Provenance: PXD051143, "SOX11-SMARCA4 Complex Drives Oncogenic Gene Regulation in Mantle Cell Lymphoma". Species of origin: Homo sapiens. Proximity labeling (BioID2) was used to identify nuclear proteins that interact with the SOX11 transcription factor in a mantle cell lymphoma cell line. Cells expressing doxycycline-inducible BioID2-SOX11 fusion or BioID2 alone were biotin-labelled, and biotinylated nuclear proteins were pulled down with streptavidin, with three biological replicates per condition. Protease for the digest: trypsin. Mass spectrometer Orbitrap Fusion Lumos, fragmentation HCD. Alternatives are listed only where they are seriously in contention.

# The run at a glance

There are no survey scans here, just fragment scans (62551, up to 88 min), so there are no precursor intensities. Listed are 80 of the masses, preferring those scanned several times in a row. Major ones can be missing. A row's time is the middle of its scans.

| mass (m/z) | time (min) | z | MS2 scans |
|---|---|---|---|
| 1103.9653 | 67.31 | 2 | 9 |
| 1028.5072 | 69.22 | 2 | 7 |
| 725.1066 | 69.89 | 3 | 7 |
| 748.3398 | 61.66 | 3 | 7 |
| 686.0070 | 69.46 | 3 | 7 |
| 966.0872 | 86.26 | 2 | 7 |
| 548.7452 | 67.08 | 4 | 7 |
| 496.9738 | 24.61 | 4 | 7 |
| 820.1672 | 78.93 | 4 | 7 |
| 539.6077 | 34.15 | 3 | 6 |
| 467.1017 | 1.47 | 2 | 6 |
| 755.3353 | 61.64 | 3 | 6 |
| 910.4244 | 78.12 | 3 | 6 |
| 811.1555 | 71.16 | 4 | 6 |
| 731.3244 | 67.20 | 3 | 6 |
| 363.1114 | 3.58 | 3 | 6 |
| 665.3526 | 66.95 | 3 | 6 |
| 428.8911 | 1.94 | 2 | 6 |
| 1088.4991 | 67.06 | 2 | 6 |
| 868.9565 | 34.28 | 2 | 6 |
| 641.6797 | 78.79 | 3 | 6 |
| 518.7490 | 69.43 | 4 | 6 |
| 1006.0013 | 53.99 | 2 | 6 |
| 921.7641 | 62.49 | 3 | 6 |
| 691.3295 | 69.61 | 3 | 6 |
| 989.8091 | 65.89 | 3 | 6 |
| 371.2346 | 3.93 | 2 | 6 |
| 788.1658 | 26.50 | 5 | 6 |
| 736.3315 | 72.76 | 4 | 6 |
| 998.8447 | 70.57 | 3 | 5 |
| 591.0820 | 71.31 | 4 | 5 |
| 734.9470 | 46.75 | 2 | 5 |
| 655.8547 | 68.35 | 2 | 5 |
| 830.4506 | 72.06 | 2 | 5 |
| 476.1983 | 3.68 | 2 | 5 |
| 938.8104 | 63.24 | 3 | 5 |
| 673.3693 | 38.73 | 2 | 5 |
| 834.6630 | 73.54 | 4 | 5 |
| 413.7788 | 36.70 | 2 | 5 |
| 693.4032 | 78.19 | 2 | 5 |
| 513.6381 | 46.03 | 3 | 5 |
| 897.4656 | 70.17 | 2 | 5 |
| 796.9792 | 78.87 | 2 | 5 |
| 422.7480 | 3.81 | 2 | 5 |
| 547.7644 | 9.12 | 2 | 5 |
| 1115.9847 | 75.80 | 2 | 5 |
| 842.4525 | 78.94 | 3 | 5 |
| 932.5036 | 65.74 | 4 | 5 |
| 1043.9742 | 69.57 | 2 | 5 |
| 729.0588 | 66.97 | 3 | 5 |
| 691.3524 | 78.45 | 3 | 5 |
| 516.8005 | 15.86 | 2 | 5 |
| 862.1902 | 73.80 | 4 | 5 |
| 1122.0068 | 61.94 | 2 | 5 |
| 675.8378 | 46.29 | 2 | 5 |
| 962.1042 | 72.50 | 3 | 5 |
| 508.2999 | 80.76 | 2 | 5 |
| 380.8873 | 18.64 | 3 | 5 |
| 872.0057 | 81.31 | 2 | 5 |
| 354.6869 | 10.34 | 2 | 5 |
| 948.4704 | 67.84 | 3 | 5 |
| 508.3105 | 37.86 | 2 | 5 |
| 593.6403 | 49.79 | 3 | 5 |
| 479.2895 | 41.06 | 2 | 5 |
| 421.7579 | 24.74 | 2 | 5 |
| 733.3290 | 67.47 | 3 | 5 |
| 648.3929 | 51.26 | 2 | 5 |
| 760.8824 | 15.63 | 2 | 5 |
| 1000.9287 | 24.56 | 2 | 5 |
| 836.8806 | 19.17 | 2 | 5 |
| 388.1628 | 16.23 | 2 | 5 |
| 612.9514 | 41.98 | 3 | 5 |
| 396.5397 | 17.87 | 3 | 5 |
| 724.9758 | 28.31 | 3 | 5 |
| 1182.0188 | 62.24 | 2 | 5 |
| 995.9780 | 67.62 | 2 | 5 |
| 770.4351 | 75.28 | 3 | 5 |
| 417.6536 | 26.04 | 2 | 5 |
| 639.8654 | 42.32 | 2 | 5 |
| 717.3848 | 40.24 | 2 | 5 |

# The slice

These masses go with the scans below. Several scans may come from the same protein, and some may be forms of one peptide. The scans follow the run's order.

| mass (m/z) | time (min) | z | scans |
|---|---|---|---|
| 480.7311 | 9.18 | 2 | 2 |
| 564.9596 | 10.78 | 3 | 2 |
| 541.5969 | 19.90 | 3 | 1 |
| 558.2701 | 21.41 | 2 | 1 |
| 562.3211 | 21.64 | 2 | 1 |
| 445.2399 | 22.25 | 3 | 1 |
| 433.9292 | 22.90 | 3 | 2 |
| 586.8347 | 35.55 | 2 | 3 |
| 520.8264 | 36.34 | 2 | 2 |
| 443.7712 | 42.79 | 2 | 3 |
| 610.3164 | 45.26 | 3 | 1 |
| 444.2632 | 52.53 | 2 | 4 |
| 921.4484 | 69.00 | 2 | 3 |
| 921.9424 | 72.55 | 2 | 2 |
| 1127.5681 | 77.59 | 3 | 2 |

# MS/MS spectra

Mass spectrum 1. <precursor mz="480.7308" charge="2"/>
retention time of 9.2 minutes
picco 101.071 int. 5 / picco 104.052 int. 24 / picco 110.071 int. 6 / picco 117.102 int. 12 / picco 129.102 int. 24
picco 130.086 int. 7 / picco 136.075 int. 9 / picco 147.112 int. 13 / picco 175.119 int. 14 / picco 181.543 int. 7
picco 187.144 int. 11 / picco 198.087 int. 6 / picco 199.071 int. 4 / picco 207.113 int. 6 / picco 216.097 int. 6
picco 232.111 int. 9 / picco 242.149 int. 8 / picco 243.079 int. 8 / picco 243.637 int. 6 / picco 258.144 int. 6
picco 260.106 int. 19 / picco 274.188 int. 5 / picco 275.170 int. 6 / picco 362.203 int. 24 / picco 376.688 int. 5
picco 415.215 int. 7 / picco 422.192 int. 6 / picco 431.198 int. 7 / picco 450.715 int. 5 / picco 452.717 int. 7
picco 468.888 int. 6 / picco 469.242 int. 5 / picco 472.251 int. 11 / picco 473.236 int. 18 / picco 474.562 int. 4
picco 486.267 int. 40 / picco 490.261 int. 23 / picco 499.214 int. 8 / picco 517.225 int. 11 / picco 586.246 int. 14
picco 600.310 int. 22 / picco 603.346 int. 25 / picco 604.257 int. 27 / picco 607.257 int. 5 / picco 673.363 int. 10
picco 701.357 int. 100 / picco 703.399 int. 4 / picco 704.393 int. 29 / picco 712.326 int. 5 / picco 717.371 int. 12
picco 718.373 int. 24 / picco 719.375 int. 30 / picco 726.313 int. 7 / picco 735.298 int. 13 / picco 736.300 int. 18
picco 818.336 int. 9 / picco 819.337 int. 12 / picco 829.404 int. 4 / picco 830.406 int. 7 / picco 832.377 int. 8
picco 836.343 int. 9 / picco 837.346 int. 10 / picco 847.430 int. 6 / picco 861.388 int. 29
Top hit: VC(+57.02)TNPVDR
Estimated confidence: firm, 99%
Explained peaks:
y1: 175.119
y4: 486.267
y4++: 243.637
y5: 600.310
y6: 701.357
y7: 861.388
y7++: 431.198
b2: 260.106
y4-NH3: 469.242
y7-H2O++: 422.192
a2: 232.111
Probably mixed in: KGTDDSMTLQSQK (3+, m/z 480.23): y1 147.112, y2 275.170, y3 362.203, y4 490.261, b5 517.225, y5 603.346, b6 604.257, y6 704.393, b7 735.298, b8 836.343

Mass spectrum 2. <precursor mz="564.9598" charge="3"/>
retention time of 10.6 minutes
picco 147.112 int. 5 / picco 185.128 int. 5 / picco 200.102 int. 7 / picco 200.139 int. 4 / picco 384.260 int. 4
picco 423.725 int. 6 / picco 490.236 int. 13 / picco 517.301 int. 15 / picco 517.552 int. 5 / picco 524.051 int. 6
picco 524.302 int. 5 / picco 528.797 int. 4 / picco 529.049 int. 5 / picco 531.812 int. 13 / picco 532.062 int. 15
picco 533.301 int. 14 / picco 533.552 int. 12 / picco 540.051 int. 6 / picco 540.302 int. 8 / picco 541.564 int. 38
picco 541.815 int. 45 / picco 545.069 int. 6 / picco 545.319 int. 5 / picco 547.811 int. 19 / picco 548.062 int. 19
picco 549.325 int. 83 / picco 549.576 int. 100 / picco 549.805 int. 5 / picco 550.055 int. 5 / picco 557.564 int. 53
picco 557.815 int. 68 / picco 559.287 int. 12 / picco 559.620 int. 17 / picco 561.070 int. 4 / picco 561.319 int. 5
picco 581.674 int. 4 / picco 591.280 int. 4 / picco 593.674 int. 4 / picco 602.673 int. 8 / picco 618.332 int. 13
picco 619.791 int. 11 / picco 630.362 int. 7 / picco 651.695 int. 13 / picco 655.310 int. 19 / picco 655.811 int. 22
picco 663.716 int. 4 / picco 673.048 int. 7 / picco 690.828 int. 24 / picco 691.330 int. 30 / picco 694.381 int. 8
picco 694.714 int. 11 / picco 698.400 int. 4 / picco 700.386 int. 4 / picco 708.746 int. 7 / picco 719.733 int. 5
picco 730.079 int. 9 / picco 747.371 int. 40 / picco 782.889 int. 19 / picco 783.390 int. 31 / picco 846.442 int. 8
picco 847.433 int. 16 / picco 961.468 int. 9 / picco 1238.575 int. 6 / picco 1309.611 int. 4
Top hit: KALAAGGYDVEKNNSR
Estimated confidence: firm, 99%
Explained peaks:
y4: 490.236
y5: 618.332
y6: 747.371
y7: 846.442
y7++: 423.725
y8: 961.468
y10++: 591.280
y11: 1238.575
y11++: 619.791
y12: 1309.611
y12++: 655.310
y13++: 690.828
y15++: 782.889
b2: 200.139
b4: 384.260
b9: 847.433
precursor-NH3+++: 559.287
internal AAG: 200.102
precursor-NH3+++ isotope: 559.620
y12++ isotope: 655.811
y13++ isotope: 691.330
y15++ isotope: 783.390

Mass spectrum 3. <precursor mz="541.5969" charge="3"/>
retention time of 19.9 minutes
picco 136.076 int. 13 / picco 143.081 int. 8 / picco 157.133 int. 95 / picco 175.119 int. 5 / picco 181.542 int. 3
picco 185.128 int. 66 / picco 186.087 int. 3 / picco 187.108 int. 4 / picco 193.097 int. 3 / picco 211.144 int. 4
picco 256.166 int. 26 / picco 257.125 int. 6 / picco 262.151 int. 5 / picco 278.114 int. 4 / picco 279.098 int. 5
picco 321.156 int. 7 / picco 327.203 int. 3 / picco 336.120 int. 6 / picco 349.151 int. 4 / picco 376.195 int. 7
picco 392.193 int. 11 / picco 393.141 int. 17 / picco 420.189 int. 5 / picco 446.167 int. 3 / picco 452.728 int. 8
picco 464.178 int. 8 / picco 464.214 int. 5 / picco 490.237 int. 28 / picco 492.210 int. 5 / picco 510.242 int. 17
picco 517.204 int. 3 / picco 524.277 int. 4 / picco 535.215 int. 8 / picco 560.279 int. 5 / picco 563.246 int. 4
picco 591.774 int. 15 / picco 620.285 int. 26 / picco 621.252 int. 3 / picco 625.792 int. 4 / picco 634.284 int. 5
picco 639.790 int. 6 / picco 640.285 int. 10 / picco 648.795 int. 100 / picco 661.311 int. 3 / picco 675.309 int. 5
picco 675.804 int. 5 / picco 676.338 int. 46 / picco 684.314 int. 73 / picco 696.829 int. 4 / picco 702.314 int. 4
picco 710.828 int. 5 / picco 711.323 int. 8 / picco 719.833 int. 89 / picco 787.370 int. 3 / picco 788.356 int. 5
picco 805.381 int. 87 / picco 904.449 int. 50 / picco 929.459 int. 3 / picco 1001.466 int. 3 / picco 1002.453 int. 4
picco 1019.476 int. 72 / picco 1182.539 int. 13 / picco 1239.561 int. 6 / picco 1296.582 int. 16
Top hit: ALAAGGYDVEK(+58.01)NNSR
Estimated confidence: fair, 75%
Runners-up: none of these - speculative, 25%
Explained peaks:
y1: 175.119
y2: 262.151
y3: 376.195
y4: 490.237
y5: 676.338
y6: 805.381
y7: 904.449
y7++: 452.728
y8: 1019.476
y8++: 510.242
y9: 1182.539
y9++: 591.774
y10: 1239.561
y10++: 620.285
y11: 1296.582
y11++: 648.795
y12++: 684.314
y13++: 719.833
b2: 185.128
b3: 256.166
b4: 327.203
y6-H2O: 787.370
y6-NH3: 788.356
y8-H2O: 1001.466
y8-NH3: 1002.453
y11-H2O++: 639.790
y11-NH3++: 640.285
y12-H2O++: 675.309
y12-NH3++: 675.804
y13-H2O++: 710.828
y13-NH3++: 711.323
a2: 157.133
internal AA: 143.081
internal AGG: 186.087
internal AAGG: 257.125
internal GGY: 278.114
internal YD: 279.098
internal GYD: 336.120
internal AGGY: 349.151
internal GGYD: 393.141
Imm-Y: 136.076

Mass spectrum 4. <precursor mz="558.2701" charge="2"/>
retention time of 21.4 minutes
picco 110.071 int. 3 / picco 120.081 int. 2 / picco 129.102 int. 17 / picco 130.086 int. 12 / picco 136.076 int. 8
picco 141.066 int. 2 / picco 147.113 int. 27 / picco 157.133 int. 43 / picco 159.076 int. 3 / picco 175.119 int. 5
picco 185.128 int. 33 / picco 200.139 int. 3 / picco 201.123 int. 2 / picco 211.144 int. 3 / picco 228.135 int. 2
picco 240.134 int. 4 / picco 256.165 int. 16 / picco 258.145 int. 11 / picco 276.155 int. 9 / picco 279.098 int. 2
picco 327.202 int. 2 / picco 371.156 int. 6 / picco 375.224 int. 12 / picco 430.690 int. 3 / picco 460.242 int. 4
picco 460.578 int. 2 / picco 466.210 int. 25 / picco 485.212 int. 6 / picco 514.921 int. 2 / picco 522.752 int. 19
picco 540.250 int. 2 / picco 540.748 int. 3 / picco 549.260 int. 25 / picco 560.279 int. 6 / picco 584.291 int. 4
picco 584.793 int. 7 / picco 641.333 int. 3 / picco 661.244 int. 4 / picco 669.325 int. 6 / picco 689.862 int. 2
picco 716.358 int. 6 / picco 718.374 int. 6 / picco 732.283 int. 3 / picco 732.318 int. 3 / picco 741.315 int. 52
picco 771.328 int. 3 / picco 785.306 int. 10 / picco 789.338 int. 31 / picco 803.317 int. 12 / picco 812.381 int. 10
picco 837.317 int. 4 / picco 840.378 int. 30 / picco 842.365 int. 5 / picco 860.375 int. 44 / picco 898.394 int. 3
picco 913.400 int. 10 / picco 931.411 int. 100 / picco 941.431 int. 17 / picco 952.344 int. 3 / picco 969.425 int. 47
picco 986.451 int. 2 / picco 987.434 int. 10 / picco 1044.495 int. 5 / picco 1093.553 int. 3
Top hit: ALAAGGYDVEK plus a sodium ion in place of a proton (+21.982 Da), site not determined
Estimated confidence: good, 90%
Explained peaks:
y1: 147.113
y2: 276.155
y3: 375.224
y6: 732.318
y7: 789.338
y8: 860.375
y8++: 430.690
y9: 931.411
y9++: 466.210
y10: 1044.495
y10++: 522.752
b2: 185.128
b3: 256.165
b4: 327.202
b8: 741.315
b9: 840.378
b10: 969.425
y1-H2O: 129.102
y1-NH3: 130.086
y2-H2O: 258.145
y7-H2O: 771.328
y8-H2O: 842.365
y9-H2O: 913.400
a2: 157.133
a10: 941.431
precursor-H2O++: 549.260
Imm-Y: 136.076

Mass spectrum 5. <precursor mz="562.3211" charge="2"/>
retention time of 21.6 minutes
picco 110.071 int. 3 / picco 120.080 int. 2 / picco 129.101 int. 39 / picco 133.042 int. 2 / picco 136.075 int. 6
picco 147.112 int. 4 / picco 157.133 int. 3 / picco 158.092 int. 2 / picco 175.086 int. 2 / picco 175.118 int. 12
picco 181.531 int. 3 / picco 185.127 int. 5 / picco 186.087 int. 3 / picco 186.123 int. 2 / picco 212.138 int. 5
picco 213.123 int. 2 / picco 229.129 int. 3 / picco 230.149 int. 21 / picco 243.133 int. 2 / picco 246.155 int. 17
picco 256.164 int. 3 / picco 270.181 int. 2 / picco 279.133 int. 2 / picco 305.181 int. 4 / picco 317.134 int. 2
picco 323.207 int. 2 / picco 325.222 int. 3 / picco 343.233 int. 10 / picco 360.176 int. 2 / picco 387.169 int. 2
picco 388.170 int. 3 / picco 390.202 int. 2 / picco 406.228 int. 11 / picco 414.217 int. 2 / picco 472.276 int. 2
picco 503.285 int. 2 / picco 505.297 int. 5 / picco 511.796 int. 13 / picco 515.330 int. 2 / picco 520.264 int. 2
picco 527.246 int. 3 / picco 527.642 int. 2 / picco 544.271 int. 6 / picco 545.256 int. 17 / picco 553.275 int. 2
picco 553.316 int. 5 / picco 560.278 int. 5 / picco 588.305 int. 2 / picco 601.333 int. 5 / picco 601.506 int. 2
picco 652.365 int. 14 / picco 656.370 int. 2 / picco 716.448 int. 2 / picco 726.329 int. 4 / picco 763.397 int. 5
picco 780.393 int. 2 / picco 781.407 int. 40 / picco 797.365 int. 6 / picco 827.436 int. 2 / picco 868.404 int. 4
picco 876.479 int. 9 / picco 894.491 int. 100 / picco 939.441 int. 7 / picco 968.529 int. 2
Top hit: TKIEFVTGTK
Estimated confidence: firm, 99%
Explained peaks:
y1: 147.112
y3: 305.181
y4: 406.228
y5: 505.297
y6: 652.365
y7: 781.407
y8: 894.491
y9++: 511.796
b2: 230.149
b3: 343.233
b4: 472.276
b8: 876.479
y1-H2O: 129.101
y7-H2O: 763.397
y9-NH3++: 503.285
b2-H2O: 212.138
b2-NH3: 213.123
b3-H2O: 325.222
b5-H2O: 601.333
precursor-H2O++: 553.316
internal IE: 243.133
internal IEF: 390.202
Imm-F: 120.080

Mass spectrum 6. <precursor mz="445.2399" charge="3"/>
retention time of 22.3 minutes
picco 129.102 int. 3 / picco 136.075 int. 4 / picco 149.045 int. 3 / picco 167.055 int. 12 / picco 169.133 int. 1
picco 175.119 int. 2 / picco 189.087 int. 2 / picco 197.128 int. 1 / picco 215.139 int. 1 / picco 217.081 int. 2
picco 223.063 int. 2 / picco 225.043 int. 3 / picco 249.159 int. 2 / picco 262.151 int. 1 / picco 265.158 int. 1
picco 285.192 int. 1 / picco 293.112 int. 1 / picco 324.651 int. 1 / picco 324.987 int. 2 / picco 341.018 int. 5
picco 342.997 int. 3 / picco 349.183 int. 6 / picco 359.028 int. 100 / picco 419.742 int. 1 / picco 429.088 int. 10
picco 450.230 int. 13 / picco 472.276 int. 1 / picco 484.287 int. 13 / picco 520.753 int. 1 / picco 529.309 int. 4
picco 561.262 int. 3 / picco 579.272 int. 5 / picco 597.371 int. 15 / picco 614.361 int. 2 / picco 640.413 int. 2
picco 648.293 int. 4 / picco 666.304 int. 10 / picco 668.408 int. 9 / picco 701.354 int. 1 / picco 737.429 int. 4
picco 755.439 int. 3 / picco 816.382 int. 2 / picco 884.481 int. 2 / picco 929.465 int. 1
Top hit: IRVDLASETSSR
Estimated confidence: firm, 99%
Explained peaks:
y1: 175.119
y2: 262.151
y3: 349.183
y4: 450.230
y5: 579.272
y6: 666.304
b4: 484.287
b5: 597.371
b6: 668.408
b7: 755.439
b8: 884.481
y5-H2O: 561.262
y6-H2O: 648.293
y6-H2O++: 324.651
b7-H2O: 737.429
a6: 640.413

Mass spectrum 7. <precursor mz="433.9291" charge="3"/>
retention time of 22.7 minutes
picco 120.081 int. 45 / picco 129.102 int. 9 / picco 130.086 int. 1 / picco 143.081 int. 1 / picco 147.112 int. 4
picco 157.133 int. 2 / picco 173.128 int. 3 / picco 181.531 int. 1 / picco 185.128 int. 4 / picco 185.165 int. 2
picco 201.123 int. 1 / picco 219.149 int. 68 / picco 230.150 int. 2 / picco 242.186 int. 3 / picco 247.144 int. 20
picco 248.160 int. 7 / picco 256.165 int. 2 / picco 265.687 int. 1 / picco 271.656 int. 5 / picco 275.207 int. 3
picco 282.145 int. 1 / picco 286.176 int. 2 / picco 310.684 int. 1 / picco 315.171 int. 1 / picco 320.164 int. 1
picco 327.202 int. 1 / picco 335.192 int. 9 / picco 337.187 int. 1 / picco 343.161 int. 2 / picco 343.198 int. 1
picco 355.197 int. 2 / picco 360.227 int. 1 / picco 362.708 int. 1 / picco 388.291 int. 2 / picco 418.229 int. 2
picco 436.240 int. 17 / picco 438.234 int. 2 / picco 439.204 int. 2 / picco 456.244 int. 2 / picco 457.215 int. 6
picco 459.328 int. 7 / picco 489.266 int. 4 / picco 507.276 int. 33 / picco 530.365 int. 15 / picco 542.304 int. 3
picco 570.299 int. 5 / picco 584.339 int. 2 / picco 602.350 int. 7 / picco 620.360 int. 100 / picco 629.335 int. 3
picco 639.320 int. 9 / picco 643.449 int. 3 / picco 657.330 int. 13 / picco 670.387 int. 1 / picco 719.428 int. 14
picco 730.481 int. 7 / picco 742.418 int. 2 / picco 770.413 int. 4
Top hit: ERNGLSLAALKK
Estimated confidence: firm, 99%
Explained peaks:
y1: 147.112
y2: 275.207
y3: 388.291
y4: 459.328
y5: 530.365
y5++: 265.687
y6: 643.449
y7: 730.481
b4: 457.215
b5: 570.299
b6: 657.330
b7: 770.413
y1-H2O: 129.102
y1-NH3: 130.086
b4-H2O: 439.204
b6-H2O: 639.320
b6-H2O++: 320.164
a5: 542.304
a6: 629.335
a7: 742.418
Probably mixed in: FVIATSTK (2+, m/z 433.75): b2 247.144, y2 248.160, y3 335.192, b3 360.227, y4 436.240, y5 507.276, y6 620.360, y7 719.428

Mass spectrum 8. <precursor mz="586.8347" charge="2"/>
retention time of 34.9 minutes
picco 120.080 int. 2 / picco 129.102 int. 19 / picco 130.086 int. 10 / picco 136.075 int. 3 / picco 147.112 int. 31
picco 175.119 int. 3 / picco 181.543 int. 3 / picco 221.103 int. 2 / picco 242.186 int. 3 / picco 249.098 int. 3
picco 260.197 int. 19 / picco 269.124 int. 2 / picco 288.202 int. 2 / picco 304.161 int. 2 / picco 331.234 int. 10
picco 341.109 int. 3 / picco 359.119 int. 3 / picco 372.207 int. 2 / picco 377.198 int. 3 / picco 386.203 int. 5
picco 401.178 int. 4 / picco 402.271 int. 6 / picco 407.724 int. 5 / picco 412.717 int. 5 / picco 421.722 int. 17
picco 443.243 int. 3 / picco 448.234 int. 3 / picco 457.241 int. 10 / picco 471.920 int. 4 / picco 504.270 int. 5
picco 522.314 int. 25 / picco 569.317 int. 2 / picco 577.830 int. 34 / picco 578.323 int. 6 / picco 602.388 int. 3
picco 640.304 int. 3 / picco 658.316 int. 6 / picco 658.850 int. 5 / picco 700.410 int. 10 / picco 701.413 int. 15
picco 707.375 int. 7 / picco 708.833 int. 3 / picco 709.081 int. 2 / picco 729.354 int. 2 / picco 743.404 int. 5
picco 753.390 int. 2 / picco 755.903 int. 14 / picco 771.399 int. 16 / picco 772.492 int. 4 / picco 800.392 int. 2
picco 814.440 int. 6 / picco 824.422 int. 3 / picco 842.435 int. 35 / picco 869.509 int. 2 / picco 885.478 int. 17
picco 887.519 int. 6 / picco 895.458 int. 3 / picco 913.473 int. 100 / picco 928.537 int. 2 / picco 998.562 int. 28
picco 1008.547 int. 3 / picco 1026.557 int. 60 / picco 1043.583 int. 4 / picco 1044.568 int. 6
Top hit: ERN(+0.98)GLSLAALK
Estimated confidence: firm, 99%
Explained peaks:
y1: 147.112
y2: 260.197
y3: 331.234
y4: 402.271
y6: 602.388
y8: 772.492
y9: 887.519
y10++: 522.314
b3: 401.178
b6: 658.316
b7: 771.399
b7++: 386.203
b8: 842.435
b8++: 421.722
b9: 913.473
b9++: 457.241
b10: 1026.557
y1-H2O: 129.102
y1-NH3: 130.086
y2-H2O: 242.186
y9-H2O: 869.509
b2-NH3: 269.124
b6-H2O: 640.304
b7-H2O: 753.390
b7-H2O++: 377.198
b8-H2O: 824.422
b8-H2O++: 412.717
b9-H2O: 895.458
b9-H2O++: 448.234
b10-H2O: 1008.547
a7: 743.404
a8: 814.440
a9: 885.478
a10: 998.562
precursor-H2O++: 577.830
precursor-NH3++: 578.323

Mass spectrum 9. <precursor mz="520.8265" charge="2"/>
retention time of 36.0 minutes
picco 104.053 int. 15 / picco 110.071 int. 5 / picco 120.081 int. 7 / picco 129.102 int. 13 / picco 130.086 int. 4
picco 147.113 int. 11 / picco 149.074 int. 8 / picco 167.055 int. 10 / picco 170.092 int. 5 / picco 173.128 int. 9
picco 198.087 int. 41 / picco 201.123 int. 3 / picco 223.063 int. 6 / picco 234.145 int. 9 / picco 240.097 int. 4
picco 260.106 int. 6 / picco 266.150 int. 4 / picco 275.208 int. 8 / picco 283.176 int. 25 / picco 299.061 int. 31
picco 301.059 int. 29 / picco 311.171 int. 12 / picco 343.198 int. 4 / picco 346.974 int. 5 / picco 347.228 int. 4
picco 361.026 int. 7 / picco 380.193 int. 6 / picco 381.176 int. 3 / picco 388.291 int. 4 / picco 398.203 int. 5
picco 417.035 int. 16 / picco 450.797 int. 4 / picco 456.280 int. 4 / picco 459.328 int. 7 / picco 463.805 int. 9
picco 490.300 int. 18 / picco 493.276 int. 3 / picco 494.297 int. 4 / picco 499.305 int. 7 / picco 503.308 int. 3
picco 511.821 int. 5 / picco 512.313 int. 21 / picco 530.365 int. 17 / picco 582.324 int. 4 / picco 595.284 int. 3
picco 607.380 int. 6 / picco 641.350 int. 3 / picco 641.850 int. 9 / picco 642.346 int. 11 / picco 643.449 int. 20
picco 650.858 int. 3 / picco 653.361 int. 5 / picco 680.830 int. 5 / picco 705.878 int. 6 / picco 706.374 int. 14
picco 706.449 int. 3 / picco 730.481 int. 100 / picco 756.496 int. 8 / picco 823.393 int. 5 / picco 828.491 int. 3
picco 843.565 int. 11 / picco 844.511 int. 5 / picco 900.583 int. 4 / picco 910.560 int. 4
Against scan 7, the neutral mass is about 259.13 Da lighter. Shared peaks include that scan's y1, y2, y3, y4, y5, y6 and y7. Moved by the same mass: that scan's b4 to 198.087 (b2 here), b5 to 311.171 (b3 here), b6 to 398.203 (b4 here).
Top hit: (+26.02)-NGLSLAALKK
Estimated confidence: good, 90%
Explained peaks:
y1: 147.113
y2: 275.208
y3: 388.291
y4: 459.328
y5: 530.365
y6: 643.449
y7: 730.481
y8: 843.565
y9: 900.583
y9++: 450.797
b2: 198.087
b3: 311.171
b4: 398.203
b6: 582.324
b7: 653.361
y1-H2O: 129.102
y1-NH3: 130.086
b4-H2O: 380.193
b4-NH3: 381.176
b5-H2O: 493.276
a2: 170.092
a3: 283.176
precursor-H2O++: 511.821
precursor-NH3++: 512.313
internal LS-CO: 173.128
internal LS: 201.123
internal SLAA: 343.198

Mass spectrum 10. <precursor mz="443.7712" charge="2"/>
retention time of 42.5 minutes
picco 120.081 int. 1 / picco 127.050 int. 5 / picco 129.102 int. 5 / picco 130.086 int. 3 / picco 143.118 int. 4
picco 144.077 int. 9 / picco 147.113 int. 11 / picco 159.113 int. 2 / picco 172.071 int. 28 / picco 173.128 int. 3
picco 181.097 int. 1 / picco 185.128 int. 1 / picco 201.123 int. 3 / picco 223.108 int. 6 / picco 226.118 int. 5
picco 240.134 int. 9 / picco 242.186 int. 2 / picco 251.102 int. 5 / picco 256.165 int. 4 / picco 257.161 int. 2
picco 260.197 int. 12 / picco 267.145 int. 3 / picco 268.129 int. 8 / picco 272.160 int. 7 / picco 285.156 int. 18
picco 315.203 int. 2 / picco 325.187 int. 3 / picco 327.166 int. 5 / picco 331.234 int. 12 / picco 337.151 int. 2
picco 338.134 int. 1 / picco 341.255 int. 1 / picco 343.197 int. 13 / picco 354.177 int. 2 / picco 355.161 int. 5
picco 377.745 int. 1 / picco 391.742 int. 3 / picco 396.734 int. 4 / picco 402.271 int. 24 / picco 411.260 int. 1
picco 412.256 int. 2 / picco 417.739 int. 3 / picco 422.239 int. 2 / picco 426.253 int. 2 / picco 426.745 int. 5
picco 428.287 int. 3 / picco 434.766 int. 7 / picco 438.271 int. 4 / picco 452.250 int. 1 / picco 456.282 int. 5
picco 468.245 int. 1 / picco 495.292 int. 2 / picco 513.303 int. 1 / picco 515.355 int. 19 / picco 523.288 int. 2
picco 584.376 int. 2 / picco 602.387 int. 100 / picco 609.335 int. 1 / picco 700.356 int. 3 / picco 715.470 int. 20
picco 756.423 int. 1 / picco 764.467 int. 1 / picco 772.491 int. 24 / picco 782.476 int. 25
Compared with scan 8, the neutral mass is about 286.13 Da lighter. The peaks in common include that scan's y1, y2, y3, y4, y6 and y8.
Top hit: NGLSLAALK
Estimated confidence: firm, 99%
Explained peaks:
y1: 147.113
y2: 260.197
y3: 331.234
y4: 402.271
y5: 515.355
y6: 602.387
y7: 715.470
y8: 772.491
b2: 172.071
b3: 285.156
y1-H2O: 129.102
y1-NH3: 130.086
y2-H2O: 242.186
y6-H2O: 584.376
y8-H2O++: 377.745
b3-H2O: 267.145
b3-NH3: 268.129
b4-H2O: 354.177
b4-NH3: 355.161
b5-NH3: 468.245
b7-H2O: 609.335
a2: 144.077
a3: 257.161
precursor-H2O++: 434.766
internal LS-CO: 173.128
internal LA: 185.128
internal LS: 201.123
internal LAA: 256.165
internal SLA: 272.160
internal SLAA: 343.197

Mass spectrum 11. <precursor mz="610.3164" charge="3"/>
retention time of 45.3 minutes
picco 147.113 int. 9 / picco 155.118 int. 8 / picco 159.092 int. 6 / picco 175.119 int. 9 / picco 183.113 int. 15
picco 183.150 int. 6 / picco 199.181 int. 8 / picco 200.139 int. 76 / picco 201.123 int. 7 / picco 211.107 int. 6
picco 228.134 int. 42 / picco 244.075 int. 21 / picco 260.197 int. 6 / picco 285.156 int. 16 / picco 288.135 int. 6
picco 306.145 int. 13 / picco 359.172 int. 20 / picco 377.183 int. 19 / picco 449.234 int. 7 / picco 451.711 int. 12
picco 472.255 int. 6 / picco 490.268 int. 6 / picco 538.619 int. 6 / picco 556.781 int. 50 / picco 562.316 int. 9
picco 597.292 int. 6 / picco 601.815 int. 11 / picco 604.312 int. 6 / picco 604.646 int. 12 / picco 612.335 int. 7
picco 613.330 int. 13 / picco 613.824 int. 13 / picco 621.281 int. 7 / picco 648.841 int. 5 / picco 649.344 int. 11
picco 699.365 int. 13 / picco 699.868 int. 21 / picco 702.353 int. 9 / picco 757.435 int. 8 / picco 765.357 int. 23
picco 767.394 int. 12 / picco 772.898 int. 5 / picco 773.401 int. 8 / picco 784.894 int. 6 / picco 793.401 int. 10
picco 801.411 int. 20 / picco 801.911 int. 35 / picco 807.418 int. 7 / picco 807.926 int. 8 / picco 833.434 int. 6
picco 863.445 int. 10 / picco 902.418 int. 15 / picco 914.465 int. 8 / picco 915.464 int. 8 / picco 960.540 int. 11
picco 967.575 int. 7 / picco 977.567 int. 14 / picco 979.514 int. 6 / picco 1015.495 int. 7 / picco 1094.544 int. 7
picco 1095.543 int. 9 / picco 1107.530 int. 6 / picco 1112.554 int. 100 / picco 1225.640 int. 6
Top hit: NLGFTAIPLHGQMSQSK
Estimated confidence: firm, 99%
Explained peaks:
y1: 147.113
y4: 449.234
y7: 765.357
y8: 902.418
y8++: 451.711
y9: 1015.495
y10: 1112.554
y10++: 556.781
y11: 1225.640
y12++: 648.841
y13++: 699.365
y14++: 772.898
y15++: 801.411
b2: 228.134
b3: 285.156
b6: 604.312
y10-H2O: 1094.544
b2-NH3: 211.107
a2: 200.139
precursor-NH3+++: 604.646
internal GFTA: 377.183
y13++ isotope: 699.868
y14++ isotope: 773.401
y15++ isotope: 801.911
y10-H2O isotope: 1095.543
Probably mixed in: AAYFGIYDTAK (2+, m/z 610.30): b3 306.145, y5 597.292, y7 767.394, y8 914.465

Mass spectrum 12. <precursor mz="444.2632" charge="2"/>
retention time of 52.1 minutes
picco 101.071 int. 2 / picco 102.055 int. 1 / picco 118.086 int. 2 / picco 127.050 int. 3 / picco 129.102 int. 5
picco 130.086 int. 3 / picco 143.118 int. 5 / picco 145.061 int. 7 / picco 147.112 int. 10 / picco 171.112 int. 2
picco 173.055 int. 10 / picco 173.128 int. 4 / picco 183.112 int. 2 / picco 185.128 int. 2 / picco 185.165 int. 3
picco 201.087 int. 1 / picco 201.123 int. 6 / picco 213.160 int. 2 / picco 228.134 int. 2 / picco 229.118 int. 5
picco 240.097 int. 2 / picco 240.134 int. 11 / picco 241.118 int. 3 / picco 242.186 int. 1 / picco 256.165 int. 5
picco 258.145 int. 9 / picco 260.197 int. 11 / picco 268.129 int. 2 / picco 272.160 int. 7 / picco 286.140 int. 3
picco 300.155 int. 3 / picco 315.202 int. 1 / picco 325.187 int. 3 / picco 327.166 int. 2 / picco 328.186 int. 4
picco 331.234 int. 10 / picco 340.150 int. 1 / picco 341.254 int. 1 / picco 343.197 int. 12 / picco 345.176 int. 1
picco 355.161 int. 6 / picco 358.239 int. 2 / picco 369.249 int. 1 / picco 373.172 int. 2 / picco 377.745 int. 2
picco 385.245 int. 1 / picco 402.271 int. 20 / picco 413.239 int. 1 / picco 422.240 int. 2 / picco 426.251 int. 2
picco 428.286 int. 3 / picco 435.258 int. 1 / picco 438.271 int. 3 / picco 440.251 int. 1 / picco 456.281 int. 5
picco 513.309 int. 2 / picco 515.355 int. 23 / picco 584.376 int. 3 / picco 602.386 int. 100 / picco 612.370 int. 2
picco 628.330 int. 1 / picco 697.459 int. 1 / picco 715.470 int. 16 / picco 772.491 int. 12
Against scan 10, this peptide measures about 0.98 Da heavier. Recurring here: that scan's y1, y2, y3, y4, y5, y6, y7 and y8. Shifted by that mass: scan 10's b2 to 173.055, b3 to 286.140.
Top hit: N(+0.98)GLSLAALK
Estimated confidence: firm, 99%
Explained peaks:
y1: 147.112
y2: 260.197
y3: 331.234
y4: 402.271
y5: 515.355
y6: 602.386
y7: 715.470
y7++: 358.239
y8: 772.491
b2: 173.055
b3: 286.140
b4: 373.172
b7: 628.330
y1-H2O: 129.102
y1-NH3: 130.086
y2-H2O: 242.186
y4-NH3: 385.245
y6-H2O: 584.376
y7-H2O: 697.459
y8-H2O++: 377.745
b3-H2O: 268.129
b4-H2O: 355.161
a2: 145.061
a3: 258.145
a4: 345.176
precursor-H2O++: 435.258
internal GL-CO: 143.118
internal GL: 171.112
internal LS-CO: 173.128
internal LS-H2O: 183.112
internal LA: 185.128
internal LS: 201.123
internal LAA: 256.165
internal SLA: 272.160
internal SLAA: 343.197
internal LAAL: 369.249

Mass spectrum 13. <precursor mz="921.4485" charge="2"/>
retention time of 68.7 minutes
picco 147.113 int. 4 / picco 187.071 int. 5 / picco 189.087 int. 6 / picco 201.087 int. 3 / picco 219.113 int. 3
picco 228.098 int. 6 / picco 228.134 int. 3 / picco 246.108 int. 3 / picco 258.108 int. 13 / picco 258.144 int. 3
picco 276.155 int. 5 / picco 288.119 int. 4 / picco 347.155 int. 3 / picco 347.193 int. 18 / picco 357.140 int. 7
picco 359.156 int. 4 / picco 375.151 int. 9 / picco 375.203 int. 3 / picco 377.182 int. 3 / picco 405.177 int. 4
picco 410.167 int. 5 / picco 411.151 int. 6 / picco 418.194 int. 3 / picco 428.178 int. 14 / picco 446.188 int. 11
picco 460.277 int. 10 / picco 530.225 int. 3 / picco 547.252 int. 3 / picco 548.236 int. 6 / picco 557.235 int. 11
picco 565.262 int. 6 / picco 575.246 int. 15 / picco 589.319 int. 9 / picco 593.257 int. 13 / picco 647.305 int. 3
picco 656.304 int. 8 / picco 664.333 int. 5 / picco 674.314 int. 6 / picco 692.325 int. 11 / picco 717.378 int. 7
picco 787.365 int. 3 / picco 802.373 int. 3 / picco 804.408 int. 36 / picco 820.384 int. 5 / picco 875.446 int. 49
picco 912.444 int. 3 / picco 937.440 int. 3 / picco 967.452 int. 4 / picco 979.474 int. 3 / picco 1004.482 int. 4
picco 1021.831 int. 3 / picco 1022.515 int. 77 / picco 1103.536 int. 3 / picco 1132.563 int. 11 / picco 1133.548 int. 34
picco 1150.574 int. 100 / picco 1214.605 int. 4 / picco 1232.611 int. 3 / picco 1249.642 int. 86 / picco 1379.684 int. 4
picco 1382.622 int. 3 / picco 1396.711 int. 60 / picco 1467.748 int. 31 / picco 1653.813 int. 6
Top hit: STGEAFVQFASQEIAEK
Estimated confidence: firm, 99%
Explained peaks:
y1: 147.113
y2: 276.155
y3: 347.193
y4: 460.277
y5: 589.319
y6: 717.378
y7: 804.408
y8: 875.446
y9: 1022.515
y10: 1150.574
y11: 1249.642
y12: 1396.711
y13: 1467.748
y15: 1653.813
b2: 189.087
b3: 246.108
b4: 375.151
b5: 446.188
b6: 593.257
b7: 692.325
b8: 820.384
b9: 967.452
b13: 1382.622
y2-H2O: 258.144
y10-H2O: 1132.563
y10-NH3: 1133.548
y11-NH3: 1232.611
y12-NH3: 1379.684
b3-H2O: 228.098
b4-H2O: 357.140
b5-H2O: 428.178
b6-H2O: 575.246
b7-H2O: 674.314
b8-H2O: 802.373
a4: 347.155
a5: 418.194
a6: 565.262
a7: 664.333
precursor-H2O++: 912.444
internal GE: 187.071
internal EA: 201.087
internal AF: 219.113
internal VQ: 228.134
internal QE: 258.108
internal TGE: 288.119
internal TGEA: 359.156
internal FVQ: 375.203
internal GEAF: 405.177

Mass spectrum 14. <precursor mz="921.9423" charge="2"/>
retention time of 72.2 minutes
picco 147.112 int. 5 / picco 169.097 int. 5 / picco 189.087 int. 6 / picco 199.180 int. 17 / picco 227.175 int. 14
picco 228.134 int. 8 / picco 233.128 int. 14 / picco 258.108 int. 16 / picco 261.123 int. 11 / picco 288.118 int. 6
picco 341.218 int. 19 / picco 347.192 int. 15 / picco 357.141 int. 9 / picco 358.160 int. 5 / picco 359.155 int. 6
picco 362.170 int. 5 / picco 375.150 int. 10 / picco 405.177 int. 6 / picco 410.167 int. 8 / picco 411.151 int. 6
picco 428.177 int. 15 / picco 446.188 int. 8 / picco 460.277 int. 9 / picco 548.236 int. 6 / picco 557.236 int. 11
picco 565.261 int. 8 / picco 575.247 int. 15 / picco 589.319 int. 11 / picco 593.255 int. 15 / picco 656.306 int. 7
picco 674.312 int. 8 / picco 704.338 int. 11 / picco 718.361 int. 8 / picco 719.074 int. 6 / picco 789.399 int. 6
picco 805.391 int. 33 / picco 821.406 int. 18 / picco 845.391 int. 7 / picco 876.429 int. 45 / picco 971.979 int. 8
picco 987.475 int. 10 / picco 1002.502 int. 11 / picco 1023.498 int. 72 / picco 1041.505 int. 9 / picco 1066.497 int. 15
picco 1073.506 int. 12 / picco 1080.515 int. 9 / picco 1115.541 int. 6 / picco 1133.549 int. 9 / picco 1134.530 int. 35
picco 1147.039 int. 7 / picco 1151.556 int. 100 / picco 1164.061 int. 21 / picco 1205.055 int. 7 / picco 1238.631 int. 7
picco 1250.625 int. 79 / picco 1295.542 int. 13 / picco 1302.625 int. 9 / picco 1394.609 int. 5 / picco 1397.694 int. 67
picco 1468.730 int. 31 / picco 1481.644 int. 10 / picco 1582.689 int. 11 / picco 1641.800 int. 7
Relative to scan 13, the neutral mass is about 0.99 Da heavier. Recurring here: scan 13's b2, b4, b5, b6, y1, y3, y4 and y5. Shifted by that mass: that scan's y6 to 718.361, y7 to 805.391, y8 to 876.429, y9 to 1023.498, y10 to 1151.556.
Top hit: STGEAFVQFASQ(+0.98)EIAEK
Estimated confidence: firm, 99%
Explained peaks:
y1: 147.112
y3: 347.192
y4: 460.277
y5: 589.319
y6: 718.361
y7: 805.391
y8: 876.429
y9: 1023.498
y10: 1151.556
y11: 1250.625
y12: 1397.694
y13: 1468.730
b2: 189.087
b4: 375.150
b5: 446.188
b6: 593.255
y10-H2O: 1133.549
y10-NH3: 1134.530
b4-H2O: 357.141
b5-H2O: 428.177
b6-H2O: 575.247
b7-H2O: 674.312
a6: 565.261
internal VQ: 228.134
internal GEA: 258.108
internal TGE: 288.118
internal TGEA: 359.155
internal GEAF: 405.177

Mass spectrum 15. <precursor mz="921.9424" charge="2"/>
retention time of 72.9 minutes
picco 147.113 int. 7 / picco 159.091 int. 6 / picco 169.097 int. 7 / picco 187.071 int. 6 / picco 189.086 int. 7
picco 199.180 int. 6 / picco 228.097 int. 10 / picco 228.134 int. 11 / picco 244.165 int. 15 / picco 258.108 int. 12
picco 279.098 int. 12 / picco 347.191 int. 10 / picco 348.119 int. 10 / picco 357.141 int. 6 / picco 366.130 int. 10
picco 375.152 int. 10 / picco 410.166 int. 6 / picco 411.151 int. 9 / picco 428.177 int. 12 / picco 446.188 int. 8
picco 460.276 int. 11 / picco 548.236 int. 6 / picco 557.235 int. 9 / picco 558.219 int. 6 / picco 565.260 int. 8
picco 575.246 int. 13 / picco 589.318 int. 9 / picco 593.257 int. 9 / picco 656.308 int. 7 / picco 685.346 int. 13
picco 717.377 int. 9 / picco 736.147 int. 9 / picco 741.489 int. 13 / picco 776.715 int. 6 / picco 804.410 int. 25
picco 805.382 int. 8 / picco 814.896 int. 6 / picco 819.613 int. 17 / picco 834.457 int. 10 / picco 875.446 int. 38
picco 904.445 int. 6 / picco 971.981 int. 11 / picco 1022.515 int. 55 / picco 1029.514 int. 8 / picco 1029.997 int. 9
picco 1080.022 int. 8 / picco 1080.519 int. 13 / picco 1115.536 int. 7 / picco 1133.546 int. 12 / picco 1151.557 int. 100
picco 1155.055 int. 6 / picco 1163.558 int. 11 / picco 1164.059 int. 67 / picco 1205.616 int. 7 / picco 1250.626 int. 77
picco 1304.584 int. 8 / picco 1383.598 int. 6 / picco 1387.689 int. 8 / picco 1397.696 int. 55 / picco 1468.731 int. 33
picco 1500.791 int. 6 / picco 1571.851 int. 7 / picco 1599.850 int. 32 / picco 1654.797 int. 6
Same precursor as scan 14. A modification may sit on another residue here, which would move the fragments between the two sites. The peaks in common include that scan's y1, y3, y4, y5, y10, y11, y12 and y13.
Top hit: STGEAFVQ(+0.98)FASQEIAEK
Estimated confidence: firm, 99%
Explained peaks:
y1: 147.113
y3: 347.191
y4: 460.276
y5: 589.318
y6: 717.377
y7: 804.410
y8: 875.446
y9: 1022.515
y10: 1151.557
y11: 1250.626
y12: 1397.696
y13: 1468.731
y15: 1654.797
b2: 189.086
b4: 375.152
b5: 446.188
b6: 593.257
b13: 1383.598
y10-H2O: 1133.546
b3-H2O: 228.097
b4-H2O: 357.141
b5-H2O: 428.177
b6-H2O: 575.246
a6: 565.260
internal GE: 187.071
internal QE: 258.108

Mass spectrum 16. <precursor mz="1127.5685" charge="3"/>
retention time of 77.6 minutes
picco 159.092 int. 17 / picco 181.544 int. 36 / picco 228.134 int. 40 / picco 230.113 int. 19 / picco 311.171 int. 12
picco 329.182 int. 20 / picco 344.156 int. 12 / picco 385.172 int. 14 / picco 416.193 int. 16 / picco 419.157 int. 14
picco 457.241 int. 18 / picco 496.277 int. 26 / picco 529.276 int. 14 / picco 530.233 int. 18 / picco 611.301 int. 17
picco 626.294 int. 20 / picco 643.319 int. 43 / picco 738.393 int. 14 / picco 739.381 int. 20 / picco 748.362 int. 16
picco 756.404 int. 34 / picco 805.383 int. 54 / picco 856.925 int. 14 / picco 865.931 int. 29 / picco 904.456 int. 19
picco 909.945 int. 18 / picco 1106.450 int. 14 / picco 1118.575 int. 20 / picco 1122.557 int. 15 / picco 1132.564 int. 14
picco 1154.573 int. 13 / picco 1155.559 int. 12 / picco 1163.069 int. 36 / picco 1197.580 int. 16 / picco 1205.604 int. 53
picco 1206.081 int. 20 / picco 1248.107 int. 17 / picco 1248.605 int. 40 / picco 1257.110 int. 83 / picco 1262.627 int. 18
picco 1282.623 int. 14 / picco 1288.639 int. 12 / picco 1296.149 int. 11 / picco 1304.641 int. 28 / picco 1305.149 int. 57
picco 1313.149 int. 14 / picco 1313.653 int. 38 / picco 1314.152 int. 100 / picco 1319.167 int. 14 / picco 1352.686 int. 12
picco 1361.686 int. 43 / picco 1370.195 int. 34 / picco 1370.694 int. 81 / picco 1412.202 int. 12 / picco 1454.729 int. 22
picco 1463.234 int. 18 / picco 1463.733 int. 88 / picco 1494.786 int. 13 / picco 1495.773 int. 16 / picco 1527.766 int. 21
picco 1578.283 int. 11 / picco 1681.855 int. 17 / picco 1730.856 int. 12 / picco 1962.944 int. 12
Top hit: unidentified

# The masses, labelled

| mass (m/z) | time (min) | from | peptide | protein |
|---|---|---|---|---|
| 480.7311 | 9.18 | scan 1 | VC(+57.02)TNPVDR | GTF3C5 |
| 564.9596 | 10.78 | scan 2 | KALAAGGYDVEKNNSR | H1-5 |
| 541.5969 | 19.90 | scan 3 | ALAAGGYDVEK(+58.01)NNSR (uncertain) | H1-5, if the peptide is right |
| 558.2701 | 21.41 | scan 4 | ALAAGGYDVEK with a sodium ion in place of a proton (+21.982 Da) (unlocalised) | H1-5 |
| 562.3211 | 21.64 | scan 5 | TKIEFVTGTK | SAP30BP |
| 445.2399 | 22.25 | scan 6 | IRVDLASETSSR | RBM34 |
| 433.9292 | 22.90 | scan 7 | ERNGLSLAALKK | H1-5 |
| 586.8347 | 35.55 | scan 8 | ERN(+0.98)GLSLAALK | H1-5 |
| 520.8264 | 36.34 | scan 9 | (+26.02)-NGLSLAALKK | H1-5 |
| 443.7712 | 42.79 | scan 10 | NGLSLAALK | H1-5 |
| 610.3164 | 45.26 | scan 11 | NLGFTAIPLHGQMSQSK | DDX47 |
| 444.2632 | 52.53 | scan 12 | N(+0.98)GLSLAALK | H1-5 |
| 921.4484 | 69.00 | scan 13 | STGEAFVQFASQEIAEK | HNRNPH1 (or a close relative) |
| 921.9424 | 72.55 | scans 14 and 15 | STGEAFVQ(+0.98)FASQEIAEK | HNRNPH1 (or a close relative) |
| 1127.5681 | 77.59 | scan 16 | unassigned | - |

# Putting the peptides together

- Scans 2, 4, 7, 8, 9, 10 and 12: 6 peptides of Histone H1.5 (H1-5, P16401). These scans cover residues 56-82 of its 226 residues. Scan 3 may belong here too.